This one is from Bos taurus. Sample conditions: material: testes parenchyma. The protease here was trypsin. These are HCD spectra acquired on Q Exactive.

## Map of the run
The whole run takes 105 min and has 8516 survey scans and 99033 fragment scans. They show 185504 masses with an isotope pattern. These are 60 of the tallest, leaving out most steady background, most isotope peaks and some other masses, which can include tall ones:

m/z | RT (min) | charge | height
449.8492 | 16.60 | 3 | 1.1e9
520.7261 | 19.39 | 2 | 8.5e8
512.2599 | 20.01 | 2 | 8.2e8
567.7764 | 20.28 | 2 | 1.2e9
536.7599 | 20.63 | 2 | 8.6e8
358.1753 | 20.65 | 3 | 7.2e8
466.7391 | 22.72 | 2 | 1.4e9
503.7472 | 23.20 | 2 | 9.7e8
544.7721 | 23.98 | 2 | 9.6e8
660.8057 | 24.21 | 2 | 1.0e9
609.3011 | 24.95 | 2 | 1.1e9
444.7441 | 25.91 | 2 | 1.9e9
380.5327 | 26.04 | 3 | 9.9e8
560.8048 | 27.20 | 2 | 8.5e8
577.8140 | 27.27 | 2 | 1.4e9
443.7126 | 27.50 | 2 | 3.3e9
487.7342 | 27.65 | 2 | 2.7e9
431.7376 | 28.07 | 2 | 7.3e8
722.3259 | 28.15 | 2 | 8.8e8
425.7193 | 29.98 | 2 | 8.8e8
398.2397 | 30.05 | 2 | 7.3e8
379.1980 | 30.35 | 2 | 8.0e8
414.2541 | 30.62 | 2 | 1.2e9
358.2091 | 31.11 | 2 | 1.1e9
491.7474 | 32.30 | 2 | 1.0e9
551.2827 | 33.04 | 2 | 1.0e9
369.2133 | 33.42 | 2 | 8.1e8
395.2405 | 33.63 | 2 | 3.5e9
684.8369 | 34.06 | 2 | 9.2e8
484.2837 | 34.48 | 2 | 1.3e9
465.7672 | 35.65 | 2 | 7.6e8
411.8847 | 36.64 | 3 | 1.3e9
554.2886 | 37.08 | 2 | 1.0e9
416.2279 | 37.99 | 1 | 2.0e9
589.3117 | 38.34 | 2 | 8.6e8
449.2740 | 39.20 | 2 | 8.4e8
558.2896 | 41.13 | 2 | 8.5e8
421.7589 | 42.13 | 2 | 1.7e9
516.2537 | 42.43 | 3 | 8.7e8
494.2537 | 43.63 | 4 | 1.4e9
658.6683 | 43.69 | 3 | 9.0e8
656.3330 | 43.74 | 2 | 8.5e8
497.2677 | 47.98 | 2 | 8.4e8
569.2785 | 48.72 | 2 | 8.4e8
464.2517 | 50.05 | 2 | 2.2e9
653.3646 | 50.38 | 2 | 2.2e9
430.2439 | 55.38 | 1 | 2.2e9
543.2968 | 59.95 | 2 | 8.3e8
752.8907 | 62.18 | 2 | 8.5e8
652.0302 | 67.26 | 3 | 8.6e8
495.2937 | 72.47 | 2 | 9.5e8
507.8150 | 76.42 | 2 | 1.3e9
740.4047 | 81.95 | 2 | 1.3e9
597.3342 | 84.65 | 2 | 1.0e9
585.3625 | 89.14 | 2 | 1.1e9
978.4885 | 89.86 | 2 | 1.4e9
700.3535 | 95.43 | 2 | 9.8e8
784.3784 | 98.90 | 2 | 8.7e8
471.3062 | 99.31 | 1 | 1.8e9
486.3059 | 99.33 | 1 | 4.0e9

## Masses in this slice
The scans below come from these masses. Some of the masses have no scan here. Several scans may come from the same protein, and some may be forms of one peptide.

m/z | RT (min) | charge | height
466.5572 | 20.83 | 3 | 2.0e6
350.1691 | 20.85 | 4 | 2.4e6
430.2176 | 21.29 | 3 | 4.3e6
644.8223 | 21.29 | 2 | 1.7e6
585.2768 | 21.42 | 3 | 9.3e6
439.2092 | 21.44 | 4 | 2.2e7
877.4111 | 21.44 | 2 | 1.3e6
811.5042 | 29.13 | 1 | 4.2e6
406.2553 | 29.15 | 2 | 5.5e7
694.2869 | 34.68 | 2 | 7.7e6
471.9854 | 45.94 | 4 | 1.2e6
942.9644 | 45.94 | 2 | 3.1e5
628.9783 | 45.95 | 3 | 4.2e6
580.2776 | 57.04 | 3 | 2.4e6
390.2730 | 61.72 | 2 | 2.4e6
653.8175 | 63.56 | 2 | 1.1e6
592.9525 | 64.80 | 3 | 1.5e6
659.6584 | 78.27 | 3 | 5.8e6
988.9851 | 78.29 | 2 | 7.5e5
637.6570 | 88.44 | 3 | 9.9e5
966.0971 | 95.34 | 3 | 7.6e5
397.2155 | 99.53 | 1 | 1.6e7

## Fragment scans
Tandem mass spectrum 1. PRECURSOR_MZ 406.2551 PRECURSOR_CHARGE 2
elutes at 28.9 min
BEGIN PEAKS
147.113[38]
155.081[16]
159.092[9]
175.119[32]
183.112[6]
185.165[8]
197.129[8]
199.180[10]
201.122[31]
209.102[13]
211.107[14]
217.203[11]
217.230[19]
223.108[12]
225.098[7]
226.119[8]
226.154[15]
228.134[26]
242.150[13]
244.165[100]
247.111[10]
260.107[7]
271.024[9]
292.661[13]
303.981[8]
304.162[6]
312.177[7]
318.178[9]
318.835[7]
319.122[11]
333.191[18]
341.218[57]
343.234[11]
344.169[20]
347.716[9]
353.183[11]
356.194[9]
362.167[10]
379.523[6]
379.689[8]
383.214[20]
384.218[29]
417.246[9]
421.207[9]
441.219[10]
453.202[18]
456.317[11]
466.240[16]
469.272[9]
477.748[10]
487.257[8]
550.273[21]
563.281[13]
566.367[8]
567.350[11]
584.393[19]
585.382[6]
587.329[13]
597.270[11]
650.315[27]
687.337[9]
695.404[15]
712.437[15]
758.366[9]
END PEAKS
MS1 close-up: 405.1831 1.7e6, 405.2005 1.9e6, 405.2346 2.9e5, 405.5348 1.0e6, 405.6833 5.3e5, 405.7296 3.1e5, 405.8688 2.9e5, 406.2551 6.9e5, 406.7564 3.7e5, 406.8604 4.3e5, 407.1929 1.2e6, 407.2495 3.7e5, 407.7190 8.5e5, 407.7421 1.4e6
Peak assignments:
m/z 244.165: y2
m/z 341.218: internal QLV
m/z 147.113: y1
m/z 228.134: b2
m/z 695.404: y6-NH3
m/z 712.437: y6
m/z 226.154: y2-H2O
m/z 211.107: b2-NH3
m/z 343.234: y3
m/z 567.350: y5-NH3
m/z 456.317: y4
m/z 469.272: b4
m/z 356.194: b3
Hits:
#1 VQQLVPK: 99%
Source protein: Alpha-actinin-4 (ACTN4, A5D7D1)

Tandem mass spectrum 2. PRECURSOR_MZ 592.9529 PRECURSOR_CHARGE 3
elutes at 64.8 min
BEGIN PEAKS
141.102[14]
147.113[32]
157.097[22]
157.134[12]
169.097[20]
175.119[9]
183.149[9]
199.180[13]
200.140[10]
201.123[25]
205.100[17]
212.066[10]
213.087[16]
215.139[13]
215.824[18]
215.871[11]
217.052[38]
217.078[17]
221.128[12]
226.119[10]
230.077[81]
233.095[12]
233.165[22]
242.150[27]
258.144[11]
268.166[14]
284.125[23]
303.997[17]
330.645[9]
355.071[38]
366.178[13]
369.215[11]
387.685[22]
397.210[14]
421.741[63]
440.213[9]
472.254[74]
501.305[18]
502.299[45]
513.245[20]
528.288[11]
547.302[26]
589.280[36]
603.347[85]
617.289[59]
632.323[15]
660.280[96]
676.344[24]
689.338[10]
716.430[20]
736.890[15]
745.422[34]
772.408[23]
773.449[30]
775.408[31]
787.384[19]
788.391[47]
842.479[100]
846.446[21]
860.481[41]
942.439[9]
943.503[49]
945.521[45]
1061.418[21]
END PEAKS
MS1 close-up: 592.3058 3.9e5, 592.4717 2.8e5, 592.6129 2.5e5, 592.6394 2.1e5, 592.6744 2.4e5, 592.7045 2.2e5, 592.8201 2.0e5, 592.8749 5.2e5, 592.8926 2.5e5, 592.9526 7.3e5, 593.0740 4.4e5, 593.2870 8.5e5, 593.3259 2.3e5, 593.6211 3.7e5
Peak assignments:
m/z 842.479: y9-H2O
m/z 660.280: b5
m/z 603.347: y6
m/z 421.741: y9-H2O^2+
m/z 502.299: y5
m/z 860.481: y9
m/z 147.113: y1
m/z 773.449: y8
m/z 201.123: a2
m/z 1061.418: b9
m/z 513.245: b4
m/z 716.430: y7
m/z 366.178: b3
m/z 258.144: internal SGL
m/z 330.645: b5^2+
Hits:
#1 DIHFM[Oxidation]PC[Carbamidomethyl]SGLTGANLK: 65%
#2 DIHFM[Oxidation]PC[Carbamidomethyl]SGLTGANIK: 35%
I/L variants: identical fragment masses.
Source protein: GSPT1 protein (GSPT1, A7YWL9)
Probable second peptide in the scan: GALPAVEPFQR (2+, m/z 592.82): y1 175.119, b3 242.150, y4 547.302, y5 676.344, y6 775.408, y7 846.446, y8 943.503

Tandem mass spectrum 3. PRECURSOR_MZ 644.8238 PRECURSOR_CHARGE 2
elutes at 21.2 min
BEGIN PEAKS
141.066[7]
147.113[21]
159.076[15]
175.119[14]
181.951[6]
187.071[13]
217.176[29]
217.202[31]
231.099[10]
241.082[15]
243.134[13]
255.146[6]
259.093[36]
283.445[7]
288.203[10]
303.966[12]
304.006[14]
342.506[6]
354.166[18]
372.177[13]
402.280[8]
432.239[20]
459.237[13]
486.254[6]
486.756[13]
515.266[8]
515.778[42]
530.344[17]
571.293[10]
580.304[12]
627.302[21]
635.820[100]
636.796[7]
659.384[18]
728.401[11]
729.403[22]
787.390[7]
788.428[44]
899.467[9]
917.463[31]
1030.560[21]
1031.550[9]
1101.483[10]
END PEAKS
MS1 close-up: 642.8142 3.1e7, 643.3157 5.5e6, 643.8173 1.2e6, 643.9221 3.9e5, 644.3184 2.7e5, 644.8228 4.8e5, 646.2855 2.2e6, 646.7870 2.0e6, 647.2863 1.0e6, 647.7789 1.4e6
Peak assignments:
m/z 635.820: precursor-H2O^2+
m/z 788.428: y6
m/z 515.778: y8^2+
m/z 259.093: b2
m/z 917.463: y7
m/z 147.113: y1
m/z 1030.560: y8
m/z 659.384: y5
m/z 354.166: b3-H2O
m/z 530.344: y4
m/z 241.082: b2-H2O
m/z 372.177: b3
m/z 243.134: internal EL
m/z 459.237: y7^2+
m/z 580.304: y9^2+
m/z 571.293: y9-H2O^2+
m/z 231.099: a2
m/z 899.467: y7-H2O
m/z 402.280: y3
Hits:
#1 EELEEEQRVK: 99%
Source protein: Matrix-remodeling-associated protein 7 helical domain-containing protein (MXRA7, A0A3Q1MG99)

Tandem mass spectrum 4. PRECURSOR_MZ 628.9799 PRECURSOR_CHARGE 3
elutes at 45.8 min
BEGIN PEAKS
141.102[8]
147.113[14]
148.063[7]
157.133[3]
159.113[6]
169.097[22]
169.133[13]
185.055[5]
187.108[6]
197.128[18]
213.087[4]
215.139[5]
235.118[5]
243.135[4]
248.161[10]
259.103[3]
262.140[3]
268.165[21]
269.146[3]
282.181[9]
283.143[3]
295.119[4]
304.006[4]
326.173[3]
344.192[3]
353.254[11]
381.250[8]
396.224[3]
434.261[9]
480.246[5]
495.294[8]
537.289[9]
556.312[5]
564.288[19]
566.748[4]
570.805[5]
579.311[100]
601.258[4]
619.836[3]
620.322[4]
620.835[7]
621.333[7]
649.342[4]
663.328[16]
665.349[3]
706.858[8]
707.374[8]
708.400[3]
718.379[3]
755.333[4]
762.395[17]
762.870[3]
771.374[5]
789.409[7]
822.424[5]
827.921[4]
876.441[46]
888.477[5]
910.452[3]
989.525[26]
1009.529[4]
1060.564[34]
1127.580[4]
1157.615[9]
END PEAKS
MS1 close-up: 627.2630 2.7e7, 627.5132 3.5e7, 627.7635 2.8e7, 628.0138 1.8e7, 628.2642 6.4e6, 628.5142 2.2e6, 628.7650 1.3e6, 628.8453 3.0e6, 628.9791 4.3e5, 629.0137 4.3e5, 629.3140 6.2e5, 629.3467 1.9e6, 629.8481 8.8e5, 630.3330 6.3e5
Peak assignments:
m/z 564.288: y11^2+
m/z 537.289: y5
m/z 706.858: y14^2+
m/z 621.333: y12^2+ isotope
m/z 620.835: y12^2+
m/z 480.246: y9^2+
m/z 822.424: y8
m/z 771.374: y15^2+
m/z 213.087: b2-H2O
m/z 649.342: y13^2+
m/z 827.921: y16^2+
m/z 1127.580: y11
m/z 762.870: y15-NH3^2+
m/z 326.173: b3-H2O
m/z 269.146: y5^2+
Hits:
#1 ETLEDGLPAHDGLPAHGR: 90%
Source protein: heme oxygenase (biliverdin-producing) (HMOX2, F1MTY9)

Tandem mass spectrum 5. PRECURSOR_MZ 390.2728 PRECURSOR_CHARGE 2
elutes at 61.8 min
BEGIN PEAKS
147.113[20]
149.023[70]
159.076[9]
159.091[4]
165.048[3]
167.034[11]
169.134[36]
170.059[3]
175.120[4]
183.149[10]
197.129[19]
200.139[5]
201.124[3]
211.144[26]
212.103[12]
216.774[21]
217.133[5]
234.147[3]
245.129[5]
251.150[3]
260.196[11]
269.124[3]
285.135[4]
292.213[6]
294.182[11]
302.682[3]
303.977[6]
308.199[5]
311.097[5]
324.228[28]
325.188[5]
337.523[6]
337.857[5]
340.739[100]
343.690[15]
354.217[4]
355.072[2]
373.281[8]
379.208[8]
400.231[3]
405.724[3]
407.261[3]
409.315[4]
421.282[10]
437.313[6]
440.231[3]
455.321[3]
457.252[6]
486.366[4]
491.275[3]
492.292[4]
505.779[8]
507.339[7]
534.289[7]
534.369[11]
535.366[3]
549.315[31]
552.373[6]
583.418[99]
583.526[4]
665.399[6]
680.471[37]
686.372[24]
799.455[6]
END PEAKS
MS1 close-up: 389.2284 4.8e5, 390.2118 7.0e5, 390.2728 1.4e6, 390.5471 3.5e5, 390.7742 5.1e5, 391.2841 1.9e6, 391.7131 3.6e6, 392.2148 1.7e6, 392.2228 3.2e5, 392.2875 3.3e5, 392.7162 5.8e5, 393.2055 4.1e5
Peak assignments:
m/z 340.739: y6^2+
m/z 583.418: y5
m/z 680.471: y6
m/z 169.134: a2
m/z 324.228: internal PLI
m/z 211.144: internal PL
m/z 147.113: y1
m/z 197.129: b2
m/z 260.196: y2
m/z 534.369: internal PPLIL
m/z 294.182: b3
m/z 421.282: internal PPLI
m/z 183.149: internal PL-CO
m/z 373.281: y3
m/z 437.313: internal PLIL
m/z 292.213: y5^2+
m/z 308.199: internal PPL
m/z 486.366: y4
m/z 407.261: b4
Hits:
#1 VPPLILK: 99%
Source protein: Glutathione-dependent dehydroascorbate reductase (LOC785216, E1BJ08)

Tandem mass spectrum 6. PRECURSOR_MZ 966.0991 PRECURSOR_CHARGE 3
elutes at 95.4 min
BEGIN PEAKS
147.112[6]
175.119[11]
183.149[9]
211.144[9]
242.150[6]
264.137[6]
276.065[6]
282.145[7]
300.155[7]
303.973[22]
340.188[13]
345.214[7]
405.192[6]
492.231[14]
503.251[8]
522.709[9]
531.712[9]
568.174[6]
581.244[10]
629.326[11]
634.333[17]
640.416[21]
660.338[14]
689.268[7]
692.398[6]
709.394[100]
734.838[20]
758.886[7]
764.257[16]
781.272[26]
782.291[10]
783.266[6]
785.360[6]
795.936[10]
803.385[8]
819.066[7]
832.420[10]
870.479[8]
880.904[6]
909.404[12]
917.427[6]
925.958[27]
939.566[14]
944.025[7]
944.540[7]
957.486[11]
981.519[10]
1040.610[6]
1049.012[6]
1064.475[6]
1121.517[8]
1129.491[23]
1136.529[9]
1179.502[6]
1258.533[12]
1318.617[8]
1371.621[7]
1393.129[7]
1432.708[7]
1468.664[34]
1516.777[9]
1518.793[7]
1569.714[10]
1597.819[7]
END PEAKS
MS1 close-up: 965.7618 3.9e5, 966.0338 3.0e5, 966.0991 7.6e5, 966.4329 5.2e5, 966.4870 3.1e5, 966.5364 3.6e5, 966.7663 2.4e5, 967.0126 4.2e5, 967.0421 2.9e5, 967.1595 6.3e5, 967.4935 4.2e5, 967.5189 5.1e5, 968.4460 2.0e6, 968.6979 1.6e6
Peak assignments:
m/z 1468.664: y13
m/z 781.272: b6
m/z 1129.491: y10
m/z 734.838: y13^2+
m/z 764.257: b6-NH3
m/z 492.231: y4
m/z 340.188: internal PLE
m/z 1258.533: y11
m/z 909.404: y8
m/z 1569.714: y14
m/z 503.251: internal PLEY
m/z 300.155: internal PTT
m/z 282.145: internal PTT-H2O
m/z 1371.621: y12
m/z 1049.012: y19-H2O^2+
m/z 785.360: y14^2+
m/z 1179.502: b10
m/z 568.174: b4
m/z 147.112: y1
m/z 276.065: b2
m/z 405.192: y3
Hits:
#1 C[Carbamidomethyl]DYENVPTTVFTPLEYGSC[Carbamidomethyl]GLSEEK selected as M+1: 99%
Source protein: Thioredoxin reductase 1, cytoplasmic (TXNRD1, O62768)

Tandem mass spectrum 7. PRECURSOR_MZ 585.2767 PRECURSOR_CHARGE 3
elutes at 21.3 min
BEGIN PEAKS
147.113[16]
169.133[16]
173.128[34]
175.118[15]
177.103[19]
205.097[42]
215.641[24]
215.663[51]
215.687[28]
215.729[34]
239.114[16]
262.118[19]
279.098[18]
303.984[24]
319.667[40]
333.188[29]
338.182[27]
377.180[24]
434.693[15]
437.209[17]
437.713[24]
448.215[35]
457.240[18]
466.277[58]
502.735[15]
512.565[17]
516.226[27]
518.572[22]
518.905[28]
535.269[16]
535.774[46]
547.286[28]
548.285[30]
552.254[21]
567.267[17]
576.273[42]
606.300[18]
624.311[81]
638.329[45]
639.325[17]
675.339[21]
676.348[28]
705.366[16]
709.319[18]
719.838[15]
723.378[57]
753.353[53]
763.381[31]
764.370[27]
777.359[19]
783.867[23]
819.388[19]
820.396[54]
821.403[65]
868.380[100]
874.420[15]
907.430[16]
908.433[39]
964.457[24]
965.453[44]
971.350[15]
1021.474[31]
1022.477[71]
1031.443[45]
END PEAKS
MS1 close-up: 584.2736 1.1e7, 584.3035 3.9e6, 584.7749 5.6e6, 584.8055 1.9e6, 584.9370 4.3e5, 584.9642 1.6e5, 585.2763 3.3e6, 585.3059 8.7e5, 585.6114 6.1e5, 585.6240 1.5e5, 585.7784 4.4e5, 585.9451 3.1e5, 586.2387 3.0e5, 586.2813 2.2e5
Peak assignments:
m/z 868.380: y7
m/z 624.311: b6
m/z 466.277: y3
m/z 723.378: b7
m/z 753.353: y6
m/z 1031.443: y8
m/z 638.329: y5
m/z 319.667: y5^2+
m/z 173.128: a2
m/z 518.905: y13^3+ isotope
m/z 338.182: b3
m/z 516.226: y8^2+
m/z 377.180: y6^2+
m/z 518.572: y13^3+
m/z 552.254: y14^3+
m/z 777.359: y13^2+
m/z 606.300: b6-H2O
m/z 705.366: b7-H2O
m/z 147.113: y1
m/z 434.693: y7^2+
Hits:
#1 VTHTGQVYDDGDYRK: 99%
Source protein: NADH dehydrogenase [ubiquinone] iron-sulfur protein 6, mitochondrial (NDUFS6, P23934)
Probable second peptide in the scan: FGGSGSQVDSAR (2+, m/z 584.27): y1 175.118, b2 205.097, b3 262.118, y3 333.188, y4 448.215, y5 547.286, y6 675.339

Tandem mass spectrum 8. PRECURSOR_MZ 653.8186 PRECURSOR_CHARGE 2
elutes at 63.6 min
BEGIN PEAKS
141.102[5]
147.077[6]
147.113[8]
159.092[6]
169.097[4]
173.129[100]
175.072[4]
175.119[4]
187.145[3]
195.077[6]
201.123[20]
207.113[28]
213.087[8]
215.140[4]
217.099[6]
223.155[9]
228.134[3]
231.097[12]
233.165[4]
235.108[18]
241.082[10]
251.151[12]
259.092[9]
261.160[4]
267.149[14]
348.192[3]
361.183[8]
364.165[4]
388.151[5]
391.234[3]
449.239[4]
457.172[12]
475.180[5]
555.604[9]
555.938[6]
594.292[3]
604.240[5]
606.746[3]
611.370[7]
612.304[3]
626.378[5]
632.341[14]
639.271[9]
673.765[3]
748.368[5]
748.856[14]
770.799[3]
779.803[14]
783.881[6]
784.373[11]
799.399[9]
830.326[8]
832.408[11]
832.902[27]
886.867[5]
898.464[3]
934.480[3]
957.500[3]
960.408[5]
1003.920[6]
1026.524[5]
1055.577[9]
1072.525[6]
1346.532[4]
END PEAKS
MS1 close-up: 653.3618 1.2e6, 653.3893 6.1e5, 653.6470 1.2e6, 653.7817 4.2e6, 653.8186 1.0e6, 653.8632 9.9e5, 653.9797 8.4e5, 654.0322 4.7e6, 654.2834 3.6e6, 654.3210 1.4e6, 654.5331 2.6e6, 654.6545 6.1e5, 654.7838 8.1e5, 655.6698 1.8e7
Peak assignments:
m/z 207.113: a2
m/z 235.108: b2
m/z 799.399: y7
m/z 217.099: b2-H2O
m/z 1072.525: y10
m/z 898.464: y8
Hits:
#1 SFSSVSLQLSHD: 70%
#2 SFDDPIVQTER: 10%
The fragments do not clearly separate these candidates.
Source protein: Caveolin-2 (CAV2, Q66WT7), if the peptide is right

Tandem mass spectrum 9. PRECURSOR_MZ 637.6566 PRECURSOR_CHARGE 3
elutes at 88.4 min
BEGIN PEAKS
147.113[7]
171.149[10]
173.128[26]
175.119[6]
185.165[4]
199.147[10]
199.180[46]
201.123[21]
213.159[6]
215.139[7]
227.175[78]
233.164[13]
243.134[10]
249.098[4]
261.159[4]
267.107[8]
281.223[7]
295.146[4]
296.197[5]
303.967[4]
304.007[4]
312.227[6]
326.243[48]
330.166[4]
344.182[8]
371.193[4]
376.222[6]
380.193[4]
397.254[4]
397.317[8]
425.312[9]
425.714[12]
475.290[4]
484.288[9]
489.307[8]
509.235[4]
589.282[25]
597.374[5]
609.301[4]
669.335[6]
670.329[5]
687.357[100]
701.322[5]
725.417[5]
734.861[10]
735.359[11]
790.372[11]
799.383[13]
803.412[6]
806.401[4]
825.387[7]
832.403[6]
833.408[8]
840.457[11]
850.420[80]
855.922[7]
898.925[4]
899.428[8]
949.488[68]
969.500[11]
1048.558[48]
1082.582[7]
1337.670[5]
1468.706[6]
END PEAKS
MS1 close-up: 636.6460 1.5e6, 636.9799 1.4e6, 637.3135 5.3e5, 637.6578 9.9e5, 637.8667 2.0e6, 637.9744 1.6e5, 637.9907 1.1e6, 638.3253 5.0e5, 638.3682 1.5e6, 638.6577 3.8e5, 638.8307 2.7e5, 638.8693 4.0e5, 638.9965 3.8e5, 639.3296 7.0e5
Peak assignments:
m/z 173.128: a2
m/z 201.123: b2
m/z 799.383: y14^2+
m/z 969.500: y8
m/z 735.359: y13^2+ isotope
m/z 840.457: y7
m/z 790.372: y14-H2O^2+
m/z 734.861: y13^2+
m/z 484.288: y4
m/z 899.428: y16^2+
m/z 147.113: y1
m/z 855.922: y15^2+
m/z 1082.582: y9
m/z 1468.706: y13
m/z 669.335: y12^2+
m/z 1337.670: y12
m/z 597.374: y5
m/z 296.197: b3-H2O
m/z 397.254: y3
Hits:
#1 ISIEMN[Ammonia-loss]GTLEDQLSHLK: 70%
Source protein: Alpha-actinin-4 (ACTN4, A5D7D1), if the peptide is right

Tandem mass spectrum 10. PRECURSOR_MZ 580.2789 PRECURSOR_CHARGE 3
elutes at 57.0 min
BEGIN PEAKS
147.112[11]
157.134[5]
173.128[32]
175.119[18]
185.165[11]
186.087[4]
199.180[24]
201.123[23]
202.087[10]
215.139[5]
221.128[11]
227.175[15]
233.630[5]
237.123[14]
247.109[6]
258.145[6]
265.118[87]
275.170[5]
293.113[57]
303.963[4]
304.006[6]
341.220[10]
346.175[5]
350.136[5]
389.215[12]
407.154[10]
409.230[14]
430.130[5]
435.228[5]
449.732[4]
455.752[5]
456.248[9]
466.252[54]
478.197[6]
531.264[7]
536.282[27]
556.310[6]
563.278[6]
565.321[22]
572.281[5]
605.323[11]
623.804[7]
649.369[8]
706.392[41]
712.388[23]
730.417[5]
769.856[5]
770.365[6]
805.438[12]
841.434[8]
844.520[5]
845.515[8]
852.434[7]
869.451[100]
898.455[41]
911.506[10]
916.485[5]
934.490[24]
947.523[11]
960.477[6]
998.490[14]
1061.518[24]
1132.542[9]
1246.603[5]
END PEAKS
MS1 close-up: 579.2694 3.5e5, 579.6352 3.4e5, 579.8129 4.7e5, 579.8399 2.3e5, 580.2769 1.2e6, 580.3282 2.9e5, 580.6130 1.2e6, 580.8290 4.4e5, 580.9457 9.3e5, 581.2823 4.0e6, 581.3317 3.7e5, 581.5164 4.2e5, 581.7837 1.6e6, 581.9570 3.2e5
Peak assignments:
m/z 466.252: y4
m/z 898.455: y8
m/z 173.128: a2
m/z 1061.518: y9
m/z 201.123: b2
m/z 712.388: y6
m/z 565.321: y5
m/z 175.119: y1
m/z 409.230: y3
m/z 407.154: internal YEN
m/z 1132.542: y10
m/z 841.434: y7
m/z 623.804: y11^2+
m/z 531.264: y9^2+
m/z 478.197: internal YENA
m/z 770.365: y13^2+ isotope
m/z 350.136: internal YGE
m/z 233.630: y4^2+
m/z 1246.603: y11
m/z 769.856: y13^2+
m/z 346.175: b3-H2O
m/z 449.732: y8^2+
Hits:
#1 VTYENAYGEFVGPHR: 99%
Source protein: Thioredoxin reductase 1, cytoplasmic (TXNRD1, O62768)

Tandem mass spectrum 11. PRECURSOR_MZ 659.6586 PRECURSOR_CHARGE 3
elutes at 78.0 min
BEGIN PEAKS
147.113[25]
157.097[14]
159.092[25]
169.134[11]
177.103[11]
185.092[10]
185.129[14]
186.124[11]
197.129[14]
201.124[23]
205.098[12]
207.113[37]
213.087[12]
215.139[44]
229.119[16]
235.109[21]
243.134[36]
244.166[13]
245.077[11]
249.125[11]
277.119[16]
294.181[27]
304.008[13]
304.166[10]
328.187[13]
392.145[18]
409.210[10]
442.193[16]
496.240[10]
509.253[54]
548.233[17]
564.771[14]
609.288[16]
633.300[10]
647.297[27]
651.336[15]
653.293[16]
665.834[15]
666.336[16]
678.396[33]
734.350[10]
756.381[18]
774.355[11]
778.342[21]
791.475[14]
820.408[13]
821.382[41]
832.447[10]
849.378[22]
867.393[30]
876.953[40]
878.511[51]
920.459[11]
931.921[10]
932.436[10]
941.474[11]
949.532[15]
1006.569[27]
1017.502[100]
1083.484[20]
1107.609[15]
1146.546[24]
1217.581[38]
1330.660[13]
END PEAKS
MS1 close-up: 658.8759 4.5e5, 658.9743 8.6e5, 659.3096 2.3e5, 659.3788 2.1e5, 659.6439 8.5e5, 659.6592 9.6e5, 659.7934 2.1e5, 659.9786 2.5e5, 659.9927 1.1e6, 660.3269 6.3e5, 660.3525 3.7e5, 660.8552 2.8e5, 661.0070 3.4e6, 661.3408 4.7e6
Peak assignments:
m/z 1017.502: y9
m/z 509.253: y9^2+
m/z 821.382: y7
m/z 1217.581: y11
m/z 647.297: b6
m/z 147.113: y1
m/z 1146.546: y10
m/z 392.145: internal FED
m/z 548.233: b5
m/z 666.336: y12^2+ isotope
m/z 609.288: y11^2+
m/z 665.834: y12^2+
m/z 564.771: y10-H2O^2+
m/z 157.097: b2
m/z 328.187: internal DVI
m/z 1330.660: y12
m/z 920.459: y8
m/z 734.350: y6
m/z 304.166: b3
m/z 633.300: y5
m/z 496.240: y4
m/z 409.210: y3
Hits:
#1 VGFEDVIAEPVSTHSFDK: 99%
Source protein: Caveolin-2 (CAV2, Q66WT7)

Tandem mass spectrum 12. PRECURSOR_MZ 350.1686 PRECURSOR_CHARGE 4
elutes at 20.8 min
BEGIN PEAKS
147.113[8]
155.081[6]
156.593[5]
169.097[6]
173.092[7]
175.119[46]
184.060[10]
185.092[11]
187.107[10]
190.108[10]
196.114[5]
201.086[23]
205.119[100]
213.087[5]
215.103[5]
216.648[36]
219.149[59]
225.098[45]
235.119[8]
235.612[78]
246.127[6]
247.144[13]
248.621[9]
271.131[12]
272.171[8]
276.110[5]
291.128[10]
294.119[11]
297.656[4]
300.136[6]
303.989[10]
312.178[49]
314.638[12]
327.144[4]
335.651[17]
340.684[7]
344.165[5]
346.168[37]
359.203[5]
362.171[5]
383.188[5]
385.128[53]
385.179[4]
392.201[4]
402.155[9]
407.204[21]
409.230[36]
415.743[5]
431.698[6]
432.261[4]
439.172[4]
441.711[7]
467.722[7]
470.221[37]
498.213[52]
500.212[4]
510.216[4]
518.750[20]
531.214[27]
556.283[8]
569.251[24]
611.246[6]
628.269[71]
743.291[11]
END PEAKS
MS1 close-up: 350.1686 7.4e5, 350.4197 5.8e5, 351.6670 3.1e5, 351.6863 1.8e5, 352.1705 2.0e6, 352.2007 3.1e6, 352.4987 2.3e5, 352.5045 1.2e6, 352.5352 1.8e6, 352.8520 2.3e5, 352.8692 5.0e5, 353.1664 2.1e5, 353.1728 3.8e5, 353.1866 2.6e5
Peak assignments:
m/z 205.119: y3^2+
m/z 628.269: internal PGSDRD
m/z 219.149: a2
m/z 312.178: y2
m/z 175.119: y1
m/z 346.168: y9^3+
m/z 470.221: y8^2+
m/z 409.230: y3
m/z 518.750: y9^2+
m/z 247.144: b2
m/z 441.711: y7^2+
m/z 340.684: y5^2+
m/z 362.171: b3
m/z 156.593: y2^2+
m/z 392.201: y3-NH3
Hits:
#1 FVDPGSDRDPHR: 99%
Source protein: Caveolin-2 (CAV2, Q66WT7)

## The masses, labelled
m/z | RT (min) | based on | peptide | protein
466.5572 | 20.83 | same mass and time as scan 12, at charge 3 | FVDPGSDRDPHR | CAV2
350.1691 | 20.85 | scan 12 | FVDPGSDRDPHR | CAV2
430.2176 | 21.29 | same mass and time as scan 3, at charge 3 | EELEEEQRVK | MXRA7
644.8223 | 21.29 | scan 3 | EELEEEQRVK | MXRA7
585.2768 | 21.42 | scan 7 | VTHTGQVYDDGDYRK | NDUFS6
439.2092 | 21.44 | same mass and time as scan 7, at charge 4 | VTHTGQVYDDGDYRK | NDUFS6
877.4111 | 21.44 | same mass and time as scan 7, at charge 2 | VTHTGQVYDDGDYRK | NDUFS6
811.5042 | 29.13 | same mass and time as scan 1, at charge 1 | VQQLVPK | ACTN4
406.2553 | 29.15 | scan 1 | VQQLVPK | ACTN4
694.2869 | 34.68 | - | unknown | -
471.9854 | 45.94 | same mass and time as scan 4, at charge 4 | ETLEDGLPAHDGLPAHGR | HMOX2
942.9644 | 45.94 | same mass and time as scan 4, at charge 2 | ETLEDGLPAHDGLPAHGR | HMOX2
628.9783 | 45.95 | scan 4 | ETLEDGLPAHDGLPAHGR | HMOX2
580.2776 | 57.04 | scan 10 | VTYENAYGEFVGPHR | TXNRD1
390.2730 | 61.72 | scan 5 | VPPLILK | Glutathione-dependent dehydroascorbate reductase (E1BJ08)
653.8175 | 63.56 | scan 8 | SFSSVSLQLSHD (uncertain) | CAV2, if the peptide is right
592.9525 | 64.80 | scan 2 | DIHFM[Oxidation]PC[Carbamidomethyl]SGLTGANLK (I or L uncertain) | GSPT1
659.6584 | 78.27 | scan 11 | VGFEDVIAEPVSTHSFDK | CAV2
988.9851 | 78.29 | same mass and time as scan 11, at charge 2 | VGFEDVIAEPVSTHSFDK | CAV2
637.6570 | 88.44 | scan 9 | ISIEMN[Ammonia-loss]GTLEDQLSHLK (uncertain) | ACTN4, if the peptide is right
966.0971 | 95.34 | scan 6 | C[Carbamidomethyl]DYENVPTTVFTPLEYGSC[Carbamidomethyl]GLSEEK selected as M+1 | TXNRD1
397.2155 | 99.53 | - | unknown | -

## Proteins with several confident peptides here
- Scans 6 and 10: 2 peptides of Thioredoxin reductase 1, cytoplasmic (TXNRD1, O62768). These scans cover residues 125-139 and 365-389 of its 499 residues.
- Scans 11 and 12: 2 peptides of Caveolin-2 (CAV2, Q66WT7). These scans cover residues 33-44 and 51-68 of its 162 residues. Scan 8 may belong here too.